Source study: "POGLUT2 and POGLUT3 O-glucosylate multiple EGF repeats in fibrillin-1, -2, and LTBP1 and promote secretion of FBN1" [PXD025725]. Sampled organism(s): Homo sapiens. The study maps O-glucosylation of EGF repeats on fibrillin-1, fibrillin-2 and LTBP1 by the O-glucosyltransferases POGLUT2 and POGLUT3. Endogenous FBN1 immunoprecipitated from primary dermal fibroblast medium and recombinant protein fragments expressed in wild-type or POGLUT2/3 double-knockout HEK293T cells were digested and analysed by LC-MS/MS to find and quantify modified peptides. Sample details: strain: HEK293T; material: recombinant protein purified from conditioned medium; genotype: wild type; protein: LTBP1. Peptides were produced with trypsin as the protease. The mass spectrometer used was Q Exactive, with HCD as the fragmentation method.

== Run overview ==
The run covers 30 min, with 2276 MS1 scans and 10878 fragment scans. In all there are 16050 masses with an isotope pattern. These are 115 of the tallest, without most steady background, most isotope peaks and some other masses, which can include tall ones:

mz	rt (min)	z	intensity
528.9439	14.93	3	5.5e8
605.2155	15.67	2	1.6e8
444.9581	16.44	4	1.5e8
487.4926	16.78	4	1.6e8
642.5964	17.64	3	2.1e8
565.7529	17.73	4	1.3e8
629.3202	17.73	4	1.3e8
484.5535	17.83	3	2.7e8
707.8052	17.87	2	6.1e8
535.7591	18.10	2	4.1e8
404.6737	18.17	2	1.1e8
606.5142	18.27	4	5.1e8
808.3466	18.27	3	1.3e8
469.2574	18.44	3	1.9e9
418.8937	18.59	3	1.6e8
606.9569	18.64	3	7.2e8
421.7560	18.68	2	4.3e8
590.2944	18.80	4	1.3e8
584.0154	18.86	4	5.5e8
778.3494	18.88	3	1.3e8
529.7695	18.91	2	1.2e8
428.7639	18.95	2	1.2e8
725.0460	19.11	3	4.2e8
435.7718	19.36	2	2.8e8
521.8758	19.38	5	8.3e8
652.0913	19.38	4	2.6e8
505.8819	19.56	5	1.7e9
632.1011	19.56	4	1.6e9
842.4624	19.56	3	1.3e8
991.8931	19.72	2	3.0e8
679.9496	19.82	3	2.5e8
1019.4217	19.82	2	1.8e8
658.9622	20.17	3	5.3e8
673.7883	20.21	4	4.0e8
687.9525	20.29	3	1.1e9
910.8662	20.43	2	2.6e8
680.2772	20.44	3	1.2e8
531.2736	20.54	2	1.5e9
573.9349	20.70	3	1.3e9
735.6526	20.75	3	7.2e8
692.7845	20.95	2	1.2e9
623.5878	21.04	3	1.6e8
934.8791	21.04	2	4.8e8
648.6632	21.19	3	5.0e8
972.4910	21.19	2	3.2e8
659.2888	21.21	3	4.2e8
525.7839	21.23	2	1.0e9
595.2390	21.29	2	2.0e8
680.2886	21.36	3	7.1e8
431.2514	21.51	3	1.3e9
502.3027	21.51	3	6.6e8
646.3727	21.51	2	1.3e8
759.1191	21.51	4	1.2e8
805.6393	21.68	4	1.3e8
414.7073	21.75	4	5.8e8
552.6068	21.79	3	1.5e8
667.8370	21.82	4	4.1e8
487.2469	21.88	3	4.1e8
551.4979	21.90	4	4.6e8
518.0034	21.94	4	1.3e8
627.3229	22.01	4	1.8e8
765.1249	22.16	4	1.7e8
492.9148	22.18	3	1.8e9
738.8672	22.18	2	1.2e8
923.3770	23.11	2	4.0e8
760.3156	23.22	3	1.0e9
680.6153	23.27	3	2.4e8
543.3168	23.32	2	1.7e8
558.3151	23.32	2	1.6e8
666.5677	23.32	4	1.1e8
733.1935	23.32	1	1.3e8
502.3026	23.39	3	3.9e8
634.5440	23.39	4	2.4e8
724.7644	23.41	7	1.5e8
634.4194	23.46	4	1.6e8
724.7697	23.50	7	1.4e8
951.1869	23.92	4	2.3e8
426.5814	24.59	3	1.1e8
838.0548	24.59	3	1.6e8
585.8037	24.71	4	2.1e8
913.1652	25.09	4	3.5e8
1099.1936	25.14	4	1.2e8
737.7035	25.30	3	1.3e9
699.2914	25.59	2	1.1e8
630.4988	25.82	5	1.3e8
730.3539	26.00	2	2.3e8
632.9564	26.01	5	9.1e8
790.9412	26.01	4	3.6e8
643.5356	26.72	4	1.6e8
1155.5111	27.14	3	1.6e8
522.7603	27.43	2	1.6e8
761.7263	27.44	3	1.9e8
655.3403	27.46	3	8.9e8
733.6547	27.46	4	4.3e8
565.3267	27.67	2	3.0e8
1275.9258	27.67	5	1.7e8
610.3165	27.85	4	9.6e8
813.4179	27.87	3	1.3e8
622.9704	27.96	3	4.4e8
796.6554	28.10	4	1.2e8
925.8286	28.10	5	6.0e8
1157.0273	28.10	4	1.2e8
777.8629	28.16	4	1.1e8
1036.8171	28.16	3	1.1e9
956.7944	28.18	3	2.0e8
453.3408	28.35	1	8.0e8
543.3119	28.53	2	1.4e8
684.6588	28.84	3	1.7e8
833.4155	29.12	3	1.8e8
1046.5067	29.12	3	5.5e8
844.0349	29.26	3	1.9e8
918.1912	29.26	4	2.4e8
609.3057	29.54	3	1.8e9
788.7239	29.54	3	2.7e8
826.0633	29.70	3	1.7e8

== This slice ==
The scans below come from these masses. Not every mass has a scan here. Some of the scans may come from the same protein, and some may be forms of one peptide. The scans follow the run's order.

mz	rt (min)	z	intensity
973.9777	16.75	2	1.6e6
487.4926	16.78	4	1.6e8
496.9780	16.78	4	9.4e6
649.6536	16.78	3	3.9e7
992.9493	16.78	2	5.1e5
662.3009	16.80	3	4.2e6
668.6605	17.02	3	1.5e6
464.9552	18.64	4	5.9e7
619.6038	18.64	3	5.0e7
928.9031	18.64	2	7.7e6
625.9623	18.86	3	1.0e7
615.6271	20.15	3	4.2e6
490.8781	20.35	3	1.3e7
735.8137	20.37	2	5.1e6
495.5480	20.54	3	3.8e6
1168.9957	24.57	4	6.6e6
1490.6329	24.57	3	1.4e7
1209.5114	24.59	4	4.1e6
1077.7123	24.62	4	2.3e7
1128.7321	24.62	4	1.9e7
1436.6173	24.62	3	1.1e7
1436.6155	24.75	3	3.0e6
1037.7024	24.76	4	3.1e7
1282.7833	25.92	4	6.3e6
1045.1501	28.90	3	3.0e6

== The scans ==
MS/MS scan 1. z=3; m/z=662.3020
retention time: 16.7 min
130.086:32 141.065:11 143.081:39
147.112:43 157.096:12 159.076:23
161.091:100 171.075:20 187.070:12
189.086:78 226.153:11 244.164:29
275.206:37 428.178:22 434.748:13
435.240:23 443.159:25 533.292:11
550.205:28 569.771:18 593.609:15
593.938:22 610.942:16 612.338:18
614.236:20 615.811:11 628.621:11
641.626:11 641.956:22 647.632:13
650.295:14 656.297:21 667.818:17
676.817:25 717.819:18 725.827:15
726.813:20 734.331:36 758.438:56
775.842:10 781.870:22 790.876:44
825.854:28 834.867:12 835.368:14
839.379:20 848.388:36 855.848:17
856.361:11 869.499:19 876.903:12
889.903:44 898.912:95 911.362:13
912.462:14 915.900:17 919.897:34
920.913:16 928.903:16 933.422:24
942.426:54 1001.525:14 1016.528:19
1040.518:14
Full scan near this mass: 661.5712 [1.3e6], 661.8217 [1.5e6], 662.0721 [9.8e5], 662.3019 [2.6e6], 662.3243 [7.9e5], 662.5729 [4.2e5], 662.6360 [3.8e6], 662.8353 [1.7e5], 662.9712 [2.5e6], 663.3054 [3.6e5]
Peptide candidates:
1) TSTDLDVDVDQPKEEKK + a calcium ion in place of two protons (+37.947 Da) (site open) [90%]
Ion assignments:
* 147.11 = y1
* 275.21 = y2
* 533.29 = y4
* 758.44 = y6
* 1001.53 = y8
* 676.82 = y11++
* 734.33 = y12++
* 790.88 = y13++
* 848.39 = y14++
* 898.91 = y15++
* 942.43 = y16++
* 628.62 = y16+++
* 189.09 = b2
* 726.81 = b13++
* 855.85 = b15++
* 919.90 = b16++
* 130.09 = y1-NH3
* 434.75 = y7-H2O++
* 435.24 = y7-NH3++
* 667.82 = y11-H2O++
* 781.87 = y13-H2O++
* 839.38 = y14-H2O++
* 889.90 = y15-H2O++
* 933.42 = y16-H2O++
* 171.08 = b2-H2O
* 161.09 = a2
* 656.30 = p-H2O+++
* 226.15 = int PK

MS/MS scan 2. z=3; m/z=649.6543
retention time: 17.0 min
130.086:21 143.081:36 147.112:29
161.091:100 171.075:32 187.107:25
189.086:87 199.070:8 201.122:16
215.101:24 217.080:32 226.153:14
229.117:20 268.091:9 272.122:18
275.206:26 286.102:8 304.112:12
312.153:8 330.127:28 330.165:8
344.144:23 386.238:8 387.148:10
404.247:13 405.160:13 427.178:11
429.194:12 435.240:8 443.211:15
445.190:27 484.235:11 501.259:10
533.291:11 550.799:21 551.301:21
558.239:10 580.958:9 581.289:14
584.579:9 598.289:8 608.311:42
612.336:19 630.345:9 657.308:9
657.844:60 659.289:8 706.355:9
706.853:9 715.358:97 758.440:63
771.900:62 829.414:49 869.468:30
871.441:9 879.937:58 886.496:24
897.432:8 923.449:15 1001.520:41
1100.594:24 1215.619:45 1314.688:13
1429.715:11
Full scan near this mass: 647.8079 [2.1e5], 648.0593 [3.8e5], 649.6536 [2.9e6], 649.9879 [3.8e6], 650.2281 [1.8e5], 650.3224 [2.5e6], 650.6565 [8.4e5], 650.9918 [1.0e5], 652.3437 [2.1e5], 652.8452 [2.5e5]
Relative to scan 1, this peptide measures about 37.94 Da lighter. The peaks in common include scan 1's b2, y1, y2, y4, y6 and y8. Moved by the same mass, divided by the ion's charge: scan 1's y11++ to 657.84, y12++ to 715.36, y13++ to 771.90, y14++ to 829.41, y15++ to 879.94.
Peptide candidates:
1) TSTDLDVDVDQPKEEKK [99%]
Ion assignments:
* 147.11 = y1
* 275.21 = y2
* 404.25 = y3
* 533.29 = y4
* 758.44 = y6
* 886.50 = y7
* 1001.52 = y8
* 501.26 = y8++
* 1100.59 = y9
* 550.80 = y9++
* 1215.62 = y10
* 608.31 = y10++
* 1314.69 = y11
* 657.84 = y11++
* 1429.72 = y12
* 715.36 = y12++
* 771.90 = y13++
* 829.41 = y14++
* 879.94 = y15++
* 923.45 = y16++
* 189.09 = b2
* 405.16 = b4
* 130.09 = y1-NH3
* 386.24 = y3-H2O
* 869.47 = y7-NH3
* 435.24 = y7-NH3++
* 706.36 = y12-H2O++
* 171.08 = b2-H2O
* 272.12 = b3-H2O
* 387.15 = b4-H2O
* 161.09 = a2
* 187.11 = int DV-CO
* 199.07 = int TD-H2O
* 201.12 = int DL-CO
* 215.10 = int DV
* 217.08 = int TD
* 226.15 = int PK
* 229.12 = int DL
* 286.10 = int STD-H2O
* 304.11 = int STD
* 312.15 = int TDL-H2O
* 330.13 = int DVD
* 330.17 = int TDL
* 344.14 = int DLD
* 429.19 = int DVDV
* 443.21 = int DLDV
* 445.19 = int TDLD
* 484.24 = int PKEE
* 612.34 = int PKEEK
* 551.30 = y9++ M+1
* 706.85 = y12-H2O++ M+1

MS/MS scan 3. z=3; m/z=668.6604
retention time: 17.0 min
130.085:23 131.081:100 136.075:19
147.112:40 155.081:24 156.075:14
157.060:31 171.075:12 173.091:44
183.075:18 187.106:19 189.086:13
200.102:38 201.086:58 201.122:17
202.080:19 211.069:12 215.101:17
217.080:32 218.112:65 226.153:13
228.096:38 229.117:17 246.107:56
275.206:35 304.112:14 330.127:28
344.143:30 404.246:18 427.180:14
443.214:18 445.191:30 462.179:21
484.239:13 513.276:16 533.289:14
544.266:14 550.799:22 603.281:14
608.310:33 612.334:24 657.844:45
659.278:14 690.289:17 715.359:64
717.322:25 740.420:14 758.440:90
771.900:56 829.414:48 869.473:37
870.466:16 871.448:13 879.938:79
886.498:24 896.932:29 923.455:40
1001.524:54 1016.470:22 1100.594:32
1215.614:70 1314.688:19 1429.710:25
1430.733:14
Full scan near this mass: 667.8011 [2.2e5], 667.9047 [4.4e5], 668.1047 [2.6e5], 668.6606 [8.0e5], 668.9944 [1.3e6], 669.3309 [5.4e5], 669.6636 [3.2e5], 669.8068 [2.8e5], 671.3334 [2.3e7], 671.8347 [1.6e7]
Compared with scan 2, the neutral mass is about 57.02 Da heavier. Shared peaks include scan 2's y11, y11++, y12, y12++, y13++, y14++, y15++ and y16++. Moved by the same mass: that scan's b2 to 246.11, b4 to 462.18.
Peptide candidates:
1) (cam)-TSTDLDVDVDQPKEEKK [80%]
2) another sequence or form [20%]
Ion assignments:
* 147.11 = y1
* 275.21 = y2
* 404.25 = y3
* 533.29 = y4
* 758.44 = y6
* 886.50 = y7
* 1001.52 = y8
* 1100.59 = y9
* 550.80 = y9++
* 1215.61 = y10
* 608.31 = y10++
* 1314.69 = y11
* 657.84 = y11++
* 1429.71 = y12
* 715.36 = y12++
* 771.90 = y13++
* 829.41 = y14++
* 879.94 = y15++
* 923.46 = y16++
* 246.11 = b2
* 462.18 = b4
* 690.29 = b6
* 130.09 = y1-NH3
* 740.42 = y6-H2O
* 869.47 = y7-NH3
* 228.10 = b2-H2O
* 131.08 = a1
* 218.11 = a2
* 171.08 = int ST-H2O
* 187.11 = int DV-CO
* 189.09 = int ST
* 201.12 = int DL-CO
* 215.10 = int DV
* 217.08 = int TD
* 226.15 = int PK
* 229.12 = int DL
* 304.11 = int STD
* 330.13 = int DVD
* 344.14 = int DLD
* 443.21 = int DLDV
* 445.19 = int TDLD
* 484.24 = int PKEE
* 612.33 = int PKEEK

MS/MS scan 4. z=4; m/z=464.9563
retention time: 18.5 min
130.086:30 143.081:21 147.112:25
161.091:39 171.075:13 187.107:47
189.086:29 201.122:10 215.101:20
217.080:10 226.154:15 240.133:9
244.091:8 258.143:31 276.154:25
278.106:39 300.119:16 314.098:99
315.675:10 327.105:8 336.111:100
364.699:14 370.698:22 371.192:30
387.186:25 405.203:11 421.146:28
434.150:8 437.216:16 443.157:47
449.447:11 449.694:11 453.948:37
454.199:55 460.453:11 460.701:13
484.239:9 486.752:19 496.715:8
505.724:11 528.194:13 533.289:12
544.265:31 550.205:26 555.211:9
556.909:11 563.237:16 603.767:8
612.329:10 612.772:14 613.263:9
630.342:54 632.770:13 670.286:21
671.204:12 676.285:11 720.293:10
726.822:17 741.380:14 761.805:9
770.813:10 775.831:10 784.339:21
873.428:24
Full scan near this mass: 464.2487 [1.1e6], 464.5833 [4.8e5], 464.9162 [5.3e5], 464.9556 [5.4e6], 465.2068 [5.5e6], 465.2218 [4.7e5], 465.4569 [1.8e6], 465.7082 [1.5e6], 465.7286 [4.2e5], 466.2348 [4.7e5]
Against scan 2, this peptide measures about 90.14 Da lighter. Shared peaks include scan 2's b2 and y1. Moved by the same mass, divided by the ion's charge: that scan's y12++ to 670.29 (y11++ here), y14++ to 784.34 (y13++ here).
Peptide candidates:
1) TSTDLDVDVDQPKEEK with a potassium ion in place of a proton (+37.956 Da) (unlocalised) [90%]
Ion assignments:
* 147.11 = y1
* 276.15 = y2
* 533.29 = y4
* 630.34 = y5
* 315.68 = y5++
* 873.43 = y7
* 437.22 = y7++
* 486.75 = y8++
* 544.27 = y9++
* 670.29 = y11++
* 784.34 = y13++
* 556.91 = y14+++
* 189.09 = b2
* 726.82 = b13++
* 130.09 = y1-NH3
* 258.14 = y2-H2O
* 387.19 = y3-H2O
* 612.33 = y5-H2O
* 741.38 = y6-NH3
* 370.70 = y6-H2O++
* 371.19 = y6-NH3++
* 775.83 = y13-NH3++
* 171.08 = b2-H2O
* 161.09 = a2
* 460.45 = p-H2O++++
* 460.70 = p-NH3++++
* 187.11 = int VD-CO
* 215.10 = int VD
* 217.08 = int TD
* 226.15 = int PK
* 244.09 = int DQ
* 484.24 = int PKEE

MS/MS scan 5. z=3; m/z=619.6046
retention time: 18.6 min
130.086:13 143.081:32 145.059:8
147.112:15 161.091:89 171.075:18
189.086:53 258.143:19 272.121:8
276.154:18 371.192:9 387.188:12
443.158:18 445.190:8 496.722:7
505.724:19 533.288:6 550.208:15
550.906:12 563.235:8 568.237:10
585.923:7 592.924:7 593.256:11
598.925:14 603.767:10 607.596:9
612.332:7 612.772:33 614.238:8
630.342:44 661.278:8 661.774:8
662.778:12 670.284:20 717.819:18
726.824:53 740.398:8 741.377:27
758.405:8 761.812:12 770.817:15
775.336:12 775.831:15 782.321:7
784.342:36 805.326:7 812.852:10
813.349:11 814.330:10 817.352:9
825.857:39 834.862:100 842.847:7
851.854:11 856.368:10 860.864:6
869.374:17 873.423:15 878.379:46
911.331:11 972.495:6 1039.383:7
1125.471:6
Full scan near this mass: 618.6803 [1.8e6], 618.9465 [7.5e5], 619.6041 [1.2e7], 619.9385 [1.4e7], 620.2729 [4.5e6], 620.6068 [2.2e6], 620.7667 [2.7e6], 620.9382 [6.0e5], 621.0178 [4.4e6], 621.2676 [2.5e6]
Against scan 1, the neutral mass is about 128.09 Da lighter. Shared peaks include that scan's b2 and y1. Shifted by that mass, divided by the ion's charge: that scan's y6 to 630.34 (y5 here), y8 to 873.42 (y7 here), y11++ to 612.77 (y10++ here), y12++ to 670.28 (y11++ here), y13++ to 726.82 (y12++ here).
Peptide candidates:
1) TSTDLDVDVDQPKEEK, carrying a calcium ion in place of two protons (+37.947 Da) at an undetermined site [90%]
Ion assignments:
* 147.11 = y1
* 276.15 = y2
* 533.29 = y4
* 630.34 = y5
* 758.41 = y6
* 873.42 = y7
* 972.50 = y8
* 1125.47 = y9
* 563.24 = y9++
* 612.77 = y10++
* 670.28 = y11++
* 726.82 = y12++
* 784.34 = y13++
* 834.86 = y14++
* 878.38 = y15++
* 585.92 = y15+++
* 189.09 = b2
* 130.09 = y1-NH3
* 258.14 = y2-H2O
* 387.19 = y3-H2O
* 612.33 = y5-H2O
* 741.38 = y6-NH3
* 371.19 = y6-NH3++
* 603.77 = y10-H2O++
* 661.28 = y11-H2O++
* 661.77 = y11-NH3++
* 717.82 = y12-H2O++
* 775.34 = y13-H2O++
* 775.83 = y13-NH3++
* 825.86 = y14-H2O++
* 869.37 = y15-H2O++
* 171.08 = b2-H2O
* 272.12 = b3-H2O
* 782.32 = b14-H2O++
* 161.09 = a2
* 445.19 = int TDLD

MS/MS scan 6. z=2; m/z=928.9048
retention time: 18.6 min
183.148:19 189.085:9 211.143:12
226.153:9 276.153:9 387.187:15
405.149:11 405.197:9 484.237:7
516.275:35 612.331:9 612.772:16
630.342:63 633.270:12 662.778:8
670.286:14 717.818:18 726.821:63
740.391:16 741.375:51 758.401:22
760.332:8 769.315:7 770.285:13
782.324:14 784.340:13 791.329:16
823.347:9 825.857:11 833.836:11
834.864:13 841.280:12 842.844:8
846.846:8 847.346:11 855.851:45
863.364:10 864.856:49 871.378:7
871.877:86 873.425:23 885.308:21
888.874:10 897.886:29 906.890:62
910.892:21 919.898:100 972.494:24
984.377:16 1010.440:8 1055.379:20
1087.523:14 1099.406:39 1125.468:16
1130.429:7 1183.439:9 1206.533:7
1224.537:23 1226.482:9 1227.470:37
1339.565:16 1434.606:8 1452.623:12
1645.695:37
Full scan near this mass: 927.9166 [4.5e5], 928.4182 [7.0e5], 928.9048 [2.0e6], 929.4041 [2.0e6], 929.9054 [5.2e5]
Peptide candidates: no confident match

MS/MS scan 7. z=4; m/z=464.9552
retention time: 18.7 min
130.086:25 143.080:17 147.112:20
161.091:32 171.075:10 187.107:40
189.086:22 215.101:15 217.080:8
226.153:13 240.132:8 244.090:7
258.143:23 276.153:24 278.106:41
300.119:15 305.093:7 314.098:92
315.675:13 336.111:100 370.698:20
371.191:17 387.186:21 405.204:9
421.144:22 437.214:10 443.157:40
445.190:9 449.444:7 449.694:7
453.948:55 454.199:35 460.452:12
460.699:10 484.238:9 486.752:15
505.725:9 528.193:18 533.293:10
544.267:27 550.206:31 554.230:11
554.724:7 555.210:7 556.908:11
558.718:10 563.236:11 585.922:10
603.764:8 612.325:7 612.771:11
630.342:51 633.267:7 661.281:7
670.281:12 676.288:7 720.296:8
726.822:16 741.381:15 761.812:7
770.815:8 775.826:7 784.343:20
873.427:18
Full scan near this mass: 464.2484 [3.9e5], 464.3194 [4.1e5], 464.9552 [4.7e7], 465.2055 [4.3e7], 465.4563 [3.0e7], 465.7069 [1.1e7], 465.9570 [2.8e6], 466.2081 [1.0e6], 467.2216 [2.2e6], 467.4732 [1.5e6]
Peptide candidates: no confident match

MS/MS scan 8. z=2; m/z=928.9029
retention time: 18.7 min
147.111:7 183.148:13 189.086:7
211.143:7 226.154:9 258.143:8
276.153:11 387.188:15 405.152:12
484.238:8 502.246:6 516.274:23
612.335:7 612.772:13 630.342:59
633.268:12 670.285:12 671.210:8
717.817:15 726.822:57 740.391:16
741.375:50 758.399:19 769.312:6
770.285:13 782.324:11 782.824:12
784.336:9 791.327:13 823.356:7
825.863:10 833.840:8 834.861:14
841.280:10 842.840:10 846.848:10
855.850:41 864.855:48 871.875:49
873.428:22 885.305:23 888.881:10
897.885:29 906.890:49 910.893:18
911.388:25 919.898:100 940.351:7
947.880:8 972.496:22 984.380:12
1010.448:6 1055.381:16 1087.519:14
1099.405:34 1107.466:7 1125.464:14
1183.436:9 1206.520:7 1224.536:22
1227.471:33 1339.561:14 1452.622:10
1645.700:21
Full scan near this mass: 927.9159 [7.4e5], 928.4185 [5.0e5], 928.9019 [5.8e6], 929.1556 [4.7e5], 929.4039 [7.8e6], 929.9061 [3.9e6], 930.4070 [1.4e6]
Peptide candidates: unidentified

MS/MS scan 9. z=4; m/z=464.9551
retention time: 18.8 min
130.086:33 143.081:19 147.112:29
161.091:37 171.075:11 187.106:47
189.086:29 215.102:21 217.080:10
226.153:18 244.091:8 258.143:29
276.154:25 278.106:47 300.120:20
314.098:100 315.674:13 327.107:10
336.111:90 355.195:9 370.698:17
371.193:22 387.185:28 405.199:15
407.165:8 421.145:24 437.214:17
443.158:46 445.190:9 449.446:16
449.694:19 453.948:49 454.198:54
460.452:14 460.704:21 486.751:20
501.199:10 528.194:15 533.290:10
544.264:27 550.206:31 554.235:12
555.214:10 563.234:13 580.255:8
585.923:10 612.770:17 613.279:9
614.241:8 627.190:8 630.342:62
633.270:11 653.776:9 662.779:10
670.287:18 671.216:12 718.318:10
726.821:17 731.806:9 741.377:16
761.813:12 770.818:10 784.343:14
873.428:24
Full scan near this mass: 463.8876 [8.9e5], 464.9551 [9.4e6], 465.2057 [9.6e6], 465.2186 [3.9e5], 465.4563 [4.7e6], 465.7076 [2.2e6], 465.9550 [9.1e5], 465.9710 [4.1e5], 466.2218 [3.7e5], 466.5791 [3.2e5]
The same neutral mass as scan 5, at another charge and at about the same time. Recurring here: that scan's y4, y5, y7, y9++, y10++, y11++, y13++ and y15+++.
Peptide candidates:
1) TSTDLDVDVDQPKEEK with a calcium ion in place of two protons (+37.947 Da) (unlocalised) [90%]
Ion assignments:
* 147.11 = y1
* 276.15 = y2
* 405.20 = y3
* 533.29 = y4
* 630.34 = y5
* 315.67 = y5++
* 873.43 = y7
* 437.21 = y7++
* 486.75 = y8++
* 563.23 = y9++
* 612.77 = y10++
* 670.29 = y11++
* 784.34 = y13++
* 585.92 = y15+++
* 189.09 = b2
* 633.27 = b6
* 726.82 = b13++
* 130.09 = y1-NH3
* 258.14 = y2-H2O
* 387.19 = y3-H2O
* 741.38 = y6-NH3
* 370.70 = y6-H2O++
* 371.19 = y6-NH3++
* 554.24 = y9-H2O++
* 718.32 = y12-NH3++
* 171.08 = b2-H2O
* 161.09 = a2
* 460.45 = p-H2O++++
* 460.70 = p-NH3++++
* 187.11 = int DV-CO
* 215.10 = int DV
* 217.08 = int TD
* 226.15 = int PK
* 244.09 = int DQ
* 355.20 = int PKE
* 445.19 = int TDLD

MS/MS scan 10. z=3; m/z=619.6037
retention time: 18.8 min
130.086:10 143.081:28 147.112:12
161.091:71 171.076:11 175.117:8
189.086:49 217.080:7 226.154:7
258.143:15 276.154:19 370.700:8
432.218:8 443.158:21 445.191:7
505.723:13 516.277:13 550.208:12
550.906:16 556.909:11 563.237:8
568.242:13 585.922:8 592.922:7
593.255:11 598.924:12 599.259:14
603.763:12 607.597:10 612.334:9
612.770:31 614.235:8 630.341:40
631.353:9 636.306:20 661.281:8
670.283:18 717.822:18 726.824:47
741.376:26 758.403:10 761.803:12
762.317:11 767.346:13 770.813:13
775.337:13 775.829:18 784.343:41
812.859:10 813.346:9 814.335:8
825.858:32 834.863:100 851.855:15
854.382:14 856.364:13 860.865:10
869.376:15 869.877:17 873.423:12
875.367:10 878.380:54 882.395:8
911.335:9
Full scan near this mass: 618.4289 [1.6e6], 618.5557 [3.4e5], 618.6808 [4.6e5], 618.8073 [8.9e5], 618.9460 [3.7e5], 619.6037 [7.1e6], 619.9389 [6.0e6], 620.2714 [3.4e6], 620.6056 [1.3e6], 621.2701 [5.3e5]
Same neutral mass as scan 9, in a different charge state and at about the same time. The peaks in common include that scan's y2, y5, y7, y9++, y10++, y11++, y13++ and y15+++.
Peptide candidates:
1) TSTDLDVDVDQPKEEK plus a calcium ion in place of two protons (+37.947 Da), site not determined [90%]
Ion assignments:
* 147.11 = y1
* 276.15 = y2
* 630.34 = y5
* 758.40 = y6
* 873.42 = y7
* 563.24 = y9++
* 612.77 = y10++
* 670.28 = y11++
* 726.82 = y12++
* 784.34 = y13++
* 834.86 = y14++
* 556.91 = y14+++
* 878.38 = y15++
* 585.92 = y15+++
* 189.09 = b2
* 130.09 = y1-NH3
* 258.14 = y2-H2O
* 612.33 = y5-H2O
* 741.38 = y6-NH3
* 370.70 = y6-H2O++
* 603.76 = y10-H2O++
* 661.28 = y11-H2O++
* 717.82 = y12-H2O++
* 775.34 = y13-H2O++
* 775.83 = y13-NH3++
* 825.86 = y14-H2O++
* 869.38 = y15-H2O++
* 171.08 = b2-H2O
* 161.09 = a2
* 217.08 = int TD
* 226.15 = int PK
* 445.19 = int TDLD
* 869.88 = y15-H2O++ M+1

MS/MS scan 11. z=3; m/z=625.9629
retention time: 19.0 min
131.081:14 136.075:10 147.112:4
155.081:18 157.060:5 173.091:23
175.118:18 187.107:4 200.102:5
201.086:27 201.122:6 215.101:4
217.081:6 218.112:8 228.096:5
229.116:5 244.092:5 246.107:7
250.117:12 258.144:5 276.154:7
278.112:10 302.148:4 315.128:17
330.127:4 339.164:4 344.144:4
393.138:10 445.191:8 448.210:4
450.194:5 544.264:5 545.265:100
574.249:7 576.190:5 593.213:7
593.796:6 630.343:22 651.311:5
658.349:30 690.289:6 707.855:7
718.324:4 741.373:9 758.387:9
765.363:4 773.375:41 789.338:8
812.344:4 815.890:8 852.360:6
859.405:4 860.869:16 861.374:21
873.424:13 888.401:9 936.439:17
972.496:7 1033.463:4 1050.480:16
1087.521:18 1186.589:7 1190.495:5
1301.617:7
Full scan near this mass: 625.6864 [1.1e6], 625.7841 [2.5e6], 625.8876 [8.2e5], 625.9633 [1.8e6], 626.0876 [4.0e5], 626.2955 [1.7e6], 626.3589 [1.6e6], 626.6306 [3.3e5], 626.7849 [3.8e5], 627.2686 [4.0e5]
Against scan 4, the neutral mass is about 19.07 Da heavier. The peaks in common include that scan's y1, y2, y5, y7 and y9++.
Peptide candidates:
1) (cam)-TSTDLDVDVDQPKEEK [80%]
2) another sequence or form [20%]
Ion assignments:
* 147.11 = y1
* 276.15 = y2
* 630.34 = y5
* 873.42 = y7
* 972.50 = y8
* 1087.52 = y9
* 544.26 = y9++
* 1186.59 = y10
* 593.80 = y10++
* 1301.62 = y11
* 651.31 = y11++
* 707.86 = y12++
* 765.36 = y13++
* 815.89 = y14++
* 859.41 = y15++
* 246.11 = b2
* 690.29 = b6
* 258.14 = y2-H2O
* 741.37 = y6-NH3
* 228.10 = b2-H2O
* 131.08 = a1
* 218.11 = a2
* 330.13 = int DVD
* 344.14 = int DLD
* 445.19 = int TDLD

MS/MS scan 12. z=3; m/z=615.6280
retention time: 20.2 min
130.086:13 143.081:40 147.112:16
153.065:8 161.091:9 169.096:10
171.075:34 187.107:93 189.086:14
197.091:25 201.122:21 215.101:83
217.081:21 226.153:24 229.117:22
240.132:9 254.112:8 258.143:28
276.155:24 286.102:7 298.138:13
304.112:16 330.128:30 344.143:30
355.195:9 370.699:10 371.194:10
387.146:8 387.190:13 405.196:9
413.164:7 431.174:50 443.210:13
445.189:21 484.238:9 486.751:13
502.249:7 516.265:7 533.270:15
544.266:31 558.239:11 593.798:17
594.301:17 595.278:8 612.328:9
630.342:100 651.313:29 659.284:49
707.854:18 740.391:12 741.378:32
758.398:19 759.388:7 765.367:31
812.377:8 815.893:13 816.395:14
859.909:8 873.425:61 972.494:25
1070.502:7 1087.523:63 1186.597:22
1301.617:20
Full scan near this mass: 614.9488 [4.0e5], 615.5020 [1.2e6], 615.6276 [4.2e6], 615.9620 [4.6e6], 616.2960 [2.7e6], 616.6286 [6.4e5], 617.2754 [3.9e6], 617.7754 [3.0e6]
Compared with scan 10, the neutral mass is about 11.93 Da lighter. Shared peaks include scan 10's y1, y2, y5, y6 and y7.
Peptide candidates:
1) (+26)-TSTDLDVDVDQPKEEK [90%]
Ion assignments:
* 147.11 = y1
* 276.16 = y2
* 405.20 = y3
* 630.34 = y5
* 758.40 = y6
* 873.43 = y7
* 972.49 = y8
* 486.75 = y8++
* 1087.52 = y9
* 1186.60 = y10
* 593.80 = y10++
* 1301.62 = y11
* 651.31 = y11++
* 707.85 = y12++
* 765.37 = y13++
* 815.89 = y14++
* 544.27 = y14+++
* 215.10 = b2
* 431.17 = b4
* 659.28 = b6
* 130.09 = y1-NH3
* 258.14 = y2-H2O
* 387.19 = y3-H2O
* 516.27 = y4-NH3
* 612.33 = y5-H2O
* 740.39 = y6-H2O
* 741.38 = y6-NH3
* 370.70 = y6-H2O++
* 371.19 = y6-NH3++
* 1070.50 = y9-NH3
* 197.09 = b2-H2O
* 298.14 = b3-H2O
* 413.16 = b4-H2O
* 187.11 = a2
* 161.09 = int ST-CO
* 171.08 = int ST-H2O
* 189.09 = int ST
* 201.12 = int DL-CO
* 217.08 = int TD
* 226.15 = int PK
* 229.12 = int DL
* 286.10 = int STD-H2O
* 304.11 = int STD
* 330.13 = int DVD
* 344.14 = int DLD
* 355.20 = int PKE
* 443.21 = int DLDV
* 445.19 = int TDLD
* 484.24 = int PKEE
* 594.30 = y10++ M+1
* 816.40 = y14++ M+1

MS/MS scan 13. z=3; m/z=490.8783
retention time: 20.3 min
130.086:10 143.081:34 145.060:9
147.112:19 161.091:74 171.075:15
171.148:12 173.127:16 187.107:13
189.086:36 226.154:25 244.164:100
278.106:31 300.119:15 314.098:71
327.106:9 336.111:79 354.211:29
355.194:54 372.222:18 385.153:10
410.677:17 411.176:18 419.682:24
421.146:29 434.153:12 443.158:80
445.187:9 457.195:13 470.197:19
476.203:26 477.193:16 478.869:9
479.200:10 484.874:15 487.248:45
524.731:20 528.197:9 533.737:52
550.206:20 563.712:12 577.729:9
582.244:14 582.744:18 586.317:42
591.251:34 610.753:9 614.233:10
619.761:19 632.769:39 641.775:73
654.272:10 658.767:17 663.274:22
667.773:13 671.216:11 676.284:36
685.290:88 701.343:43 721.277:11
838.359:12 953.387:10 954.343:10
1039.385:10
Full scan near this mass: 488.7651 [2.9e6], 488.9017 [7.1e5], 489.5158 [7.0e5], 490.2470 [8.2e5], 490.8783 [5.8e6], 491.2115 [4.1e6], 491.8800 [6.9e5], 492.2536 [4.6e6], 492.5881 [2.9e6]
Against scan 10, the neutral mass is about 386.18 Da lighter. Shared peaks include that scan's b2 and y1. Shifted by that mass, divided by the ion's charge: that scan's y5 to 244.16 (y2 here), y6 to 372.22 (y3 here), y7 to 487.25 (y4 here), y10++ to 419.68 (y7++ here), y11++ to 477.19 (y8++ here).
Peptide candidates:
1) TSTDLDVDVDQPK, carrying a calcium ion in place of two protons (+37.947 Da) at an undetermined site [90%]
Ion assignments:
* 147.11 = y1
* 244.16 = y2
* 372.22 = y3
* 487.25 = y4
* 586.32 = y5
* 838.36 = y7
* 419.68 = y7++
* 953.39 = y8
* 477.19 = y8++
* 533.74 = y9++
* 591.25 = y10++
* 641.78 = y11++
* 685.29 = y12++
* 457.20 = y12+++
* 189.09 = b2
* 130.09 = y1-NH3
* 226.15 = y2-H2O
* 354.21 = y3-H2O
* 355.19 = y3-NH3
* 721.28 = y6-H2O
* 410.68 = y7-H2O++
* 524.73 = y9-H2O++
* 582.24 = y10-H2O++
* 632.77 = y11-H2O++
* 676.28 = y12-H2O++
* 171.08 = b2-H2O
* 161.09 = a2
* 484.87 = p-H2O+++
* 445.19 = int TDLD
* 582.74 = y10-H2O++ M+1

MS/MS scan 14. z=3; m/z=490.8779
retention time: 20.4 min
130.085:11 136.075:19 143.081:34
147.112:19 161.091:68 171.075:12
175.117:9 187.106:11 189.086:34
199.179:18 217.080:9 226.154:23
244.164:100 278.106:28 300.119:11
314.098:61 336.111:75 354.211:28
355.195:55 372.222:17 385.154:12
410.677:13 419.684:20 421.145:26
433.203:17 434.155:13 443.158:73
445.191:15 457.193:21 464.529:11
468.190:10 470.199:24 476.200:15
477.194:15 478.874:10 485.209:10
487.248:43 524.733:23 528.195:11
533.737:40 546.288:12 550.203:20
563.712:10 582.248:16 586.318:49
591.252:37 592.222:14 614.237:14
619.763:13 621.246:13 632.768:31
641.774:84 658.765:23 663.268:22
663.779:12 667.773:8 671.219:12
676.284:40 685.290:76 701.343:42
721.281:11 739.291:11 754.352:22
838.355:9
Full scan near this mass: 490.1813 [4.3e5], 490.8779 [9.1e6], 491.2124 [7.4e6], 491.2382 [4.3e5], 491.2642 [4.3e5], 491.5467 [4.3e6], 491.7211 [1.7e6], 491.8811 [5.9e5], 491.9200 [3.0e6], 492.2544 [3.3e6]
The same precursor as scan 13 and at about the same time. The peaks in common include scan 13's y7, y7++, y8++, y9++, y10++, y11++, y12++ and y12+++.
Peptide candidates:
1) TSTDLDVDVDQPK with a calcium ion in place of two protons (+37.947 Da) (unlocalised) [90%]
Ion assignments:
* 147.11 = y1
* 244.16 = y2
* 372.22 = y3
* 487.25 = y4
* 586.32 = y5
* 739.29 = y6
* 838.36 = y7
* 419.68 = y7++
* 477.19 = y8++
* 533.74 = y9++
* 591.25 = y10++
* 641.77 = y11++
* 685.29 = y12++
* 457.19 = y12+++
* 189.09 = b2
* 130.09 = y1-NH3
* 226.15 = y2-H2O
* 354.21 = y3-H2O
* 355.20 = y3-NH3
* 721.28 = y6-H2O
* 410.68 = y7-H2O++
* 468.19 = y8-H2O++
* 524.73 = y9-H2O++
* 582.25 = y10-H2O++
* 632.77 = y11-H2O++
* 676.28 = y12-H2O++
* 171.08 = b2-H2O
* 161.09 = a2
* 217.08 = int TD
* 445.19 = int TDLD

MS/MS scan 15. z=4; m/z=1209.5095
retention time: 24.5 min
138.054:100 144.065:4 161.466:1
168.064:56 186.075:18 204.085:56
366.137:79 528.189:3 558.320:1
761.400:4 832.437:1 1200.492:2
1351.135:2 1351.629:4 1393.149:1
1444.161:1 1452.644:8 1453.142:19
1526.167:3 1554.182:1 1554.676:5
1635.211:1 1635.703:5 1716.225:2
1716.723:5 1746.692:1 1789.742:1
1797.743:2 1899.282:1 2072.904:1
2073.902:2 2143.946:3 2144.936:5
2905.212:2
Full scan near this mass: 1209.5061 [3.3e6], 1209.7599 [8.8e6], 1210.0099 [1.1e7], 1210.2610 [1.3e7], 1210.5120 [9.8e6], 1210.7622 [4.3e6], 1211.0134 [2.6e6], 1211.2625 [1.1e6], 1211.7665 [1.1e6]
Peptide candidates: no confident match

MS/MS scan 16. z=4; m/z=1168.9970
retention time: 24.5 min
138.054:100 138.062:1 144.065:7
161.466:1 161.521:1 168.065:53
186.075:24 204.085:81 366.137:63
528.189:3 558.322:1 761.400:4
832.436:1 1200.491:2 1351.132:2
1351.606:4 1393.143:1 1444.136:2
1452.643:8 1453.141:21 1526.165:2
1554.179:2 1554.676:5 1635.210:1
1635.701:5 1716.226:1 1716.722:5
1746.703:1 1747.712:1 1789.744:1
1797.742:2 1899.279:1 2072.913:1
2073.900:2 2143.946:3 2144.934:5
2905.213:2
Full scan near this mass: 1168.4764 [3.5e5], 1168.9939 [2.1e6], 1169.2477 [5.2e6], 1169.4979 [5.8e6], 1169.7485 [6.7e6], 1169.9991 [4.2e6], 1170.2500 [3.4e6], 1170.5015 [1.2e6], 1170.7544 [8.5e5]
Peptide candidates: no reliable match

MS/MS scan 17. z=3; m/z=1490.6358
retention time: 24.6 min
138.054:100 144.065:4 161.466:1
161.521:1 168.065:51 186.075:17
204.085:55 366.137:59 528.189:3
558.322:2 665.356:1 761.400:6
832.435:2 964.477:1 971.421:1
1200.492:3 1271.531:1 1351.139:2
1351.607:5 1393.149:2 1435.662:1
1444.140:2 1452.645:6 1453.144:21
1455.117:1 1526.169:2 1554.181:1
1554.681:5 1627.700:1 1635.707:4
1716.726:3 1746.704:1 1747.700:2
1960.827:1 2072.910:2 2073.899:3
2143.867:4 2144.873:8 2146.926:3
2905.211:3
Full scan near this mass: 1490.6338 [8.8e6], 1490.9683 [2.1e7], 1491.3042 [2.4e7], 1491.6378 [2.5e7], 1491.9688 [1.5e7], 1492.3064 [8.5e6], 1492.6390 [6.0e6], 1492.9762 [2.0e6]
Peptide candidates: no peptide assigned

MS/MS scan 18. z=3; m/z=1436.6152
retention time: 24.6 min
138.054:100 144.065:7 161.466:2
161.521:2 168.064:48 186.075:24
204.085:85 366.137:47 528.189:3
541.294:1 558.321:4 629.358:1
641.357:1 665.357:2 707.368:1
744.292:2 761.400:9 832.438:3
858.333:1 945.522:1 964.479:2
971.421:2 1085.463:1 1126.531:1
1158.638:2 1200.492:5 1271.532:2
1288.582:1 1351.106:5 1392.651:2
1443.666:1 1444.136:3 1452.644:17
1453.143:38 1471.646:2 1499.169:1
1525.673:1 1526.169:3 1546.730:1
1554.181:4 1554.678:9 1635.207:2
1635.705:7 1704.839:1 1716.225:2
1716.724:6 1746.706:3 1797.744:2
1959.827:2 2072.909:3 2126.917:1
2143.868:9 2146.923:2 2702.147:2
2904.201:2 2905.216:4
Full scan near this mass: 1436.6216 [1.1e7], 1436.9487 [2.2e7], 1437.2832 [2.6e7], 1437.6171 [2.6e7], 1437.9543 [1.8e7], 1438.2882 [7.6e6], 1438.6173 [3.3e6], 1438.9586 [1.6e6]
Peptide candidates:
1) KEC(cam)YYNLNDASLC(cam)DNVLAPNVTK carrying about 1607 Da of N-glycan of unsettled composition [90%]
Ion assignments:
* 558.32 = y5
* 629.36 = y6
* 744.29 = b5
* 858.33 = b6
* 971.42 = b7
* 1085.46 = b8
* 1200.49 = b9
* 1271.53 = b10
* 1471.65 = b12
* 1746.71 = b14
* 1959.83 = b16
* 2072.91 = b17
* 541.29 = y5-NH3
* 2126.92 = b18-NH3
* 138.05 = HexNAc fragment
* 144.07 = HexNAc fragment
* 168.06 = HexNAc-2H2O
* 186.08 = HexNAc-H2O
* 204.09 = HexNAc
* 366.14 = HexHexNAc
* 528.19 = Hex2HexNAc
* 1452.64 = Y1++
* 1525.67 = Y1+Fuc++
* 1635.21 = Y3++
* 1453.14 = Y1++ M+1
* 1526.17 = Y1+Fuc++ M+1
* 1635.71 = Y3++ M+1

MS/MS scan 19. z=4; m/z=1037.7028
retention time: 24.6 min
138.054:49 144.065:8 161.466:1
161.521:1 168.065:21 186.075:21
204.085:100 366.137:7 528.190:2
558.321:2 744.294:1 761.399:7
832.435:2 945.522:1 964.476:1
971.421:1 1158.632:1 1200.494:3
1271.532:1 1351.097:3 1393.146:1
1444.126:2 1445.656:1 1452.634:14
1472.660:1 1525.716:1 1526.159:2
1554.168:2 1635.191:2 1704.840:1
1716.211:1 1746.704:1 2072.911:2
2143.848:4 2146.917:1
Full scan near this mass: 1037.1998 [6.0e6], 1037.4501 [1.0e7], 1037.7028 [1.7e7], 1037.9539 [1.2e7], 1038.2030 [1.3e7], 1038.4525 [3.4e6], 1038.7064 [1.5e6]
Peptide candidates: no peptide assigned

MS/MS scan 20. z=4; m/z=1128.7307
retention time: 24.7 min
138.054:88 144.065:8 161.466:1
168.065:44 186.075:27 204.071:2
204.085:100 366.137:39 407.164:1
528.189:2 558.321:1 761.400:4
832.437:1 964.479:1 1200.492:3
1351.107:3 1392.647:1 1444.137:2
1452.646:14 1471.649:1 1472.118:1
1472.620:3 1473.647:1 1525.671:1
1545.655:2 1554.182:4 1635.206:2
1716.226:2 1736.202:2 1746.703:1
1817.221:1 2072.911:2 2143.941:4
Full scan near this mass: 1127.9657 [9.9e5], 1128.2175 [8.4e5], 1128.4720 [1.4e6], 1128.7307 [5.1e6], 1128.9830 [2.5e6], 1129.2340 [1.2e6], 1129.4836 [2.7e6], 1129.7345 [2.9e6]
Peptide candidates:
1) KEC(cam)YYNLNDASLC(cam)DNVLAPNVTK, glycosylated (about 1810 Da of glycan, composition uncertain), taking the precursor as the M+1 isotope peak [90%]
Ion assignments:
* 558.32 = y5
* 1200.49 = b9
* 1471.65 = b12
* 1746.70 = b14
* 2072.91 = b17
* 2143.94 = b18
* 138.05 = HexNAc fragment
* 144.07 = HexNAc fragment
* 168.07 = HexNAc-2H2O
* 186.08 = HexNAc-H2O
* 204.09 = HexNAc
* 366.14 = HexHexNAc
* 528.19 = Hex2HexNAc
* 1351.11 = Y0++
* 1452.65 = Y1++
* 1554.18 = Y2++

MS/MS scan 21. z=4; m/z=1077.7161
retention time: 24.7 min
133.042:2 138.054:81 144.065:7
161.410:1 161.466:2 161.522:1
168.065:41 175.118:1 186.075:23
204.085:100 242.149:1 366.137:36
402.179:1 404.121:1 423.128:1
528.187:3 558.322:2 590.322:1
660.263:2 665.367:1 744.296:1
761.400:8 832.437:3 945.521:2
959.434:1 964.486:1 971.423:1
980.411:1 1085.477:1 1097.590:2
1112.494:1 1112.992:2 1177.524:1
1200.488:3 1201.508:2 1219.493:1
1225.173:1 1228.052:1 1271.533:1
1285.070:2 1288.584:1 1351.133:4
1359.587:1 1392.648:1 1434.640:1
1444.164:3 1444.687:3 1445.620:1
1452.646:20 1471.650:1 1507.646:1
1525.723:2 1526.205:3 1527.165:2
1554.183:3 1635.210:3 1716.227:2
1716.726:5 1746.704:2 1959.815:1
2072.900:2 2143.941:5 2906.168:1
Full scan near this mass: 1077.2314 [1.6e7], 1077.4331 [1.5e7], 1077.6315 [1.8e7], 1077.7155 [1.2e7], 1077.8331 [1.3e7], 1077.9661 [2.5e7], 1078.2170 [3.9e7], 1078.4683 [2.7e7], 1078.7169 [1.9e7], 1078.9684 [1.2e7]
Peptide candidates: not identified

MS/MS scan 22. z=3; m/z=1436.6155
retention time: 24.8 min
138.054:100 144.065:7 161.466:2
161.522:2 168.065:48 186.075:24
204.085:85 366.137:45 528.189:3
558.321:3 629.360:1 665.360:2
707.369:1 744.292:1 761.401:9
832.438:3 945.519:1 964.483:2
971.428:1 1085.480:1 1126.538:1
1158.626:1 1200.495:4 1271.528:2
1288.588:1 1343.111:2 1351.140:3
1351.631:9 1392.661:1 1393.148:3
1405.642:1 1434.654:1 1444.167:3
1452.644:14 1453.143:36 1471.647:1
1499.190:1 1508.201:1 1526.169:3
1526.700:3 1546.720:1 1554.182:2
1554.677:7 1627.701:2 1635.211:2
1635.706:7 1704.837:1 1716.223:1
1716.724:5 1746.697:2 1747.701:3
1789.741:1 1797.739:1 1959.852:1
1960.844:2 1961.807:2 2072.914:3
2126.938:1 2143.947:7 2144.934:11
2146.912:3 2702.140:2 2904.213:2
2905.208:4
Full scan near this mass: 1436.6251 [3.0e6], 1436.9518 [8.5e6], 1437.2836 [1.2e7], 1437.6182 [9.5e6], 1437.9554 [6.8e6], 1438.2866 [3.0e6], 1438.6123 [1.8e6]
Peptide candidates:
1) KEC(cam)YYNLNDASLC(cam)DNVLAPN(HexNAc4Hex4Fuc1)VTK [90%]
Ion assignments:
* 558.32 = y5
* 629.36 = y6
* 744.29 = b5
* 971.43 = b7
* 1085.48 = b8
* 1200.50 = b9
* 1271.53 = b10
* 1471.65 = b12
* 1746.70 = b14
* 1959.85 = b16
* 2072.91 = b17
* 2143.95 = b18
* 707.37 = y13-NH3++
* 2126.94 = b18-NH3
* 138.05 = HexNAc fragment
* 144.07 = HexNAc fragment
* 168.07 = HexNAc-2H2O
* 186.08 = HexNAc-H2O
* 204.09 = HexNAc
* 366.14 = HexHexNAc
* 528.19 = Hex2HexNAc
* 1351.14 = Y0++
* 1554.18 = Y2++
* 1635.21 = Y3++
* 1351.63 = Y0++ M+1
* 1554.68 = Y2++ M+1
* 1635.71 = Y3++ M+1
* 1747.70 = b14 M+1
* 1960.84 = b16 M+1
* 2144.93 = b18 M+1

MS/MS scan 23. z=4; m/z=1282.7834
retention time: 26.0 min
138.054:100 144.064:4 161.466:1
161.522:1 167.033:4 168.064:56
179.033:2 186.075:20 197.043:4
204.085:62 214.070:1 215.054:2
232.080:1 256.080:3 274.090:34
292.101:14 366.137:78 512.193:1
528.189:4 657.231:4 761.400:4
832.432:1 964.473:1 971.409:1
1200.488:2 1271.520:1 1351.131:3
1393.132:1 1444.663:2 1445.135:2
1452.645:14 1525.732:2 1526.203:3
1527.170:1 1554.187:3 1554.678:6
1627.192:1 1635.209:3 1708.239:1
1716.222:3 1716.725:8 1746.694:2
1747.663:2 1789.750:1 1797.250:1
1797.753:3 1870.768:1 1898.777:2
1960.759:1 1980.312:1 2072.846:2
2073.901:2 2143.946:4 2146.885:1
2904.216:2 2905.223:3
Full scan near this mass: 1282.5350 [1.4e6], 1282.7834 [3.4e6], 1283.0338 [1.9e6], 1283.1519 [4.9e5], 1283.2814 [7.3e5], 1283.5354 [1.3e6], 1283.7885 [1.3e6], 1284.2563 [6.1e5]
Peptide candidates: no confident match

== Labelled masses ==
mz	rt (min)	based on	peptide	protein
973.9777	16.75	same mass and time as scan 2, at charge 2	TSTDLDVDVDQPKEEKK	LTBP1
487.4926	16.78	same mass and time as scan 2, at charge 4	TSTDLDVDVDQPKEEKK	LTBP1
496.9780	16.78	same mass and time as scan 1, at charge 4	TSTDLDVDVDQPKEEKK and a calcium ion in place of two protons (+37.947 Da), position not fixed by the fragments	LTBP1
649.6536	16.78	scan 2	TSTDLDVDVDQPKEEKK	LTBP1
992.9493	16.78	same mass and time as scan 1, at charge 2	TSTDLDVDVDQPKEEKK with a calcium ion in place of two protons (+37.947 Da); the site is not settled	LTBP1
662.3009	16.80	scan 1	TSTDLDVDVDQPKEEKK with a calcium ion in place of two protons (+37.947 Da) (unlocalised)	LTBP1
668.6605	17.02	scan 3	(cam)-TSTDLDVDVDQPKEEKK (uncertain)	LTBP1, if the peptide is right
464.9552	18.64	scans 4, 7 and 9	TSTDLDVDVDQPKEEK plus a calcium ion in place of two protons (+37.947 Da), site not determined	LTBP1
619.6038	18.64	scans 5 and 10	TSTDLDVDVDQPKEEK, carrying a calcium ion in place of two protons (+37.947 Da) at an undetermined site	LTBP1
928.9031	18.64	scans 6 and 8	unknown	-
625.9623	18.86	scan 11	(cam)-TSTDLDVDVDQPKEEK (uncertain)	LTBP1, if the peptide is right
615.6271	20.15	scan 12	(+26)-TSTDLDVDVDQPKEEK	LTBP1
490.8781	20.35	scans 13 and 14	TSTDLDVDVDQPK, carrying a calcium ion in place of two protons (+37.947 Da) at an undetermined site	LTBP1
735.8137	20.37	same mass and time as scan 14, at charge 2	TSTDLDVDVDQPK with a calcium ion in place of two protons (+37.947 Da); the site is not settled	LTBP1
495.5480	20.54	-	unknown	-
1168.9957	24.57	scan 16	unknown	-
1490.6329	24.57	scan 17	unknown	-
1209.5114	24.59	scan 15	unknown	-
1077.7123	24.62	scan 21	unknown	-
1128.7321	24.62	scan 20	KEC(cam)YYNLNDASLC(cam)DNVLAPNVTK, glycosylated (about 1810 Da of glycan, composition uncertain), taking the precursor as the M+1 isotope peak	LTBP1
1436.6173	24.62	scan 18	KEC(cam)YYNLNDASLC(cam)DNVLAPNVTK carrying about 1607 Da of N-glycan of unsettled composition	LTBP1
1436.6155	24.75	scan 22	KEC(cam)YYNLNDASLC(cam)DNVLAPN(HexNAc4Hex4Fuc1)VTK	LTBP1
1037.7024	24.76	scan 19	unknown	-
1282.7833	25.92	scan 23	unknown	-
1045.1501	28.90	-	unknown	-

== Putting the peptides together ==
- Scans 1, 2, 4, 5, 9, 10, 12, 13, 14, 18, 20 and 22: 4 peptides of Latent-transforming growth factor beta-binding protein 1 (LTBP1, Q14766). These scans cover residues 1331-1369 of its 1721 residues. Scans 3 and 11 may belong here too.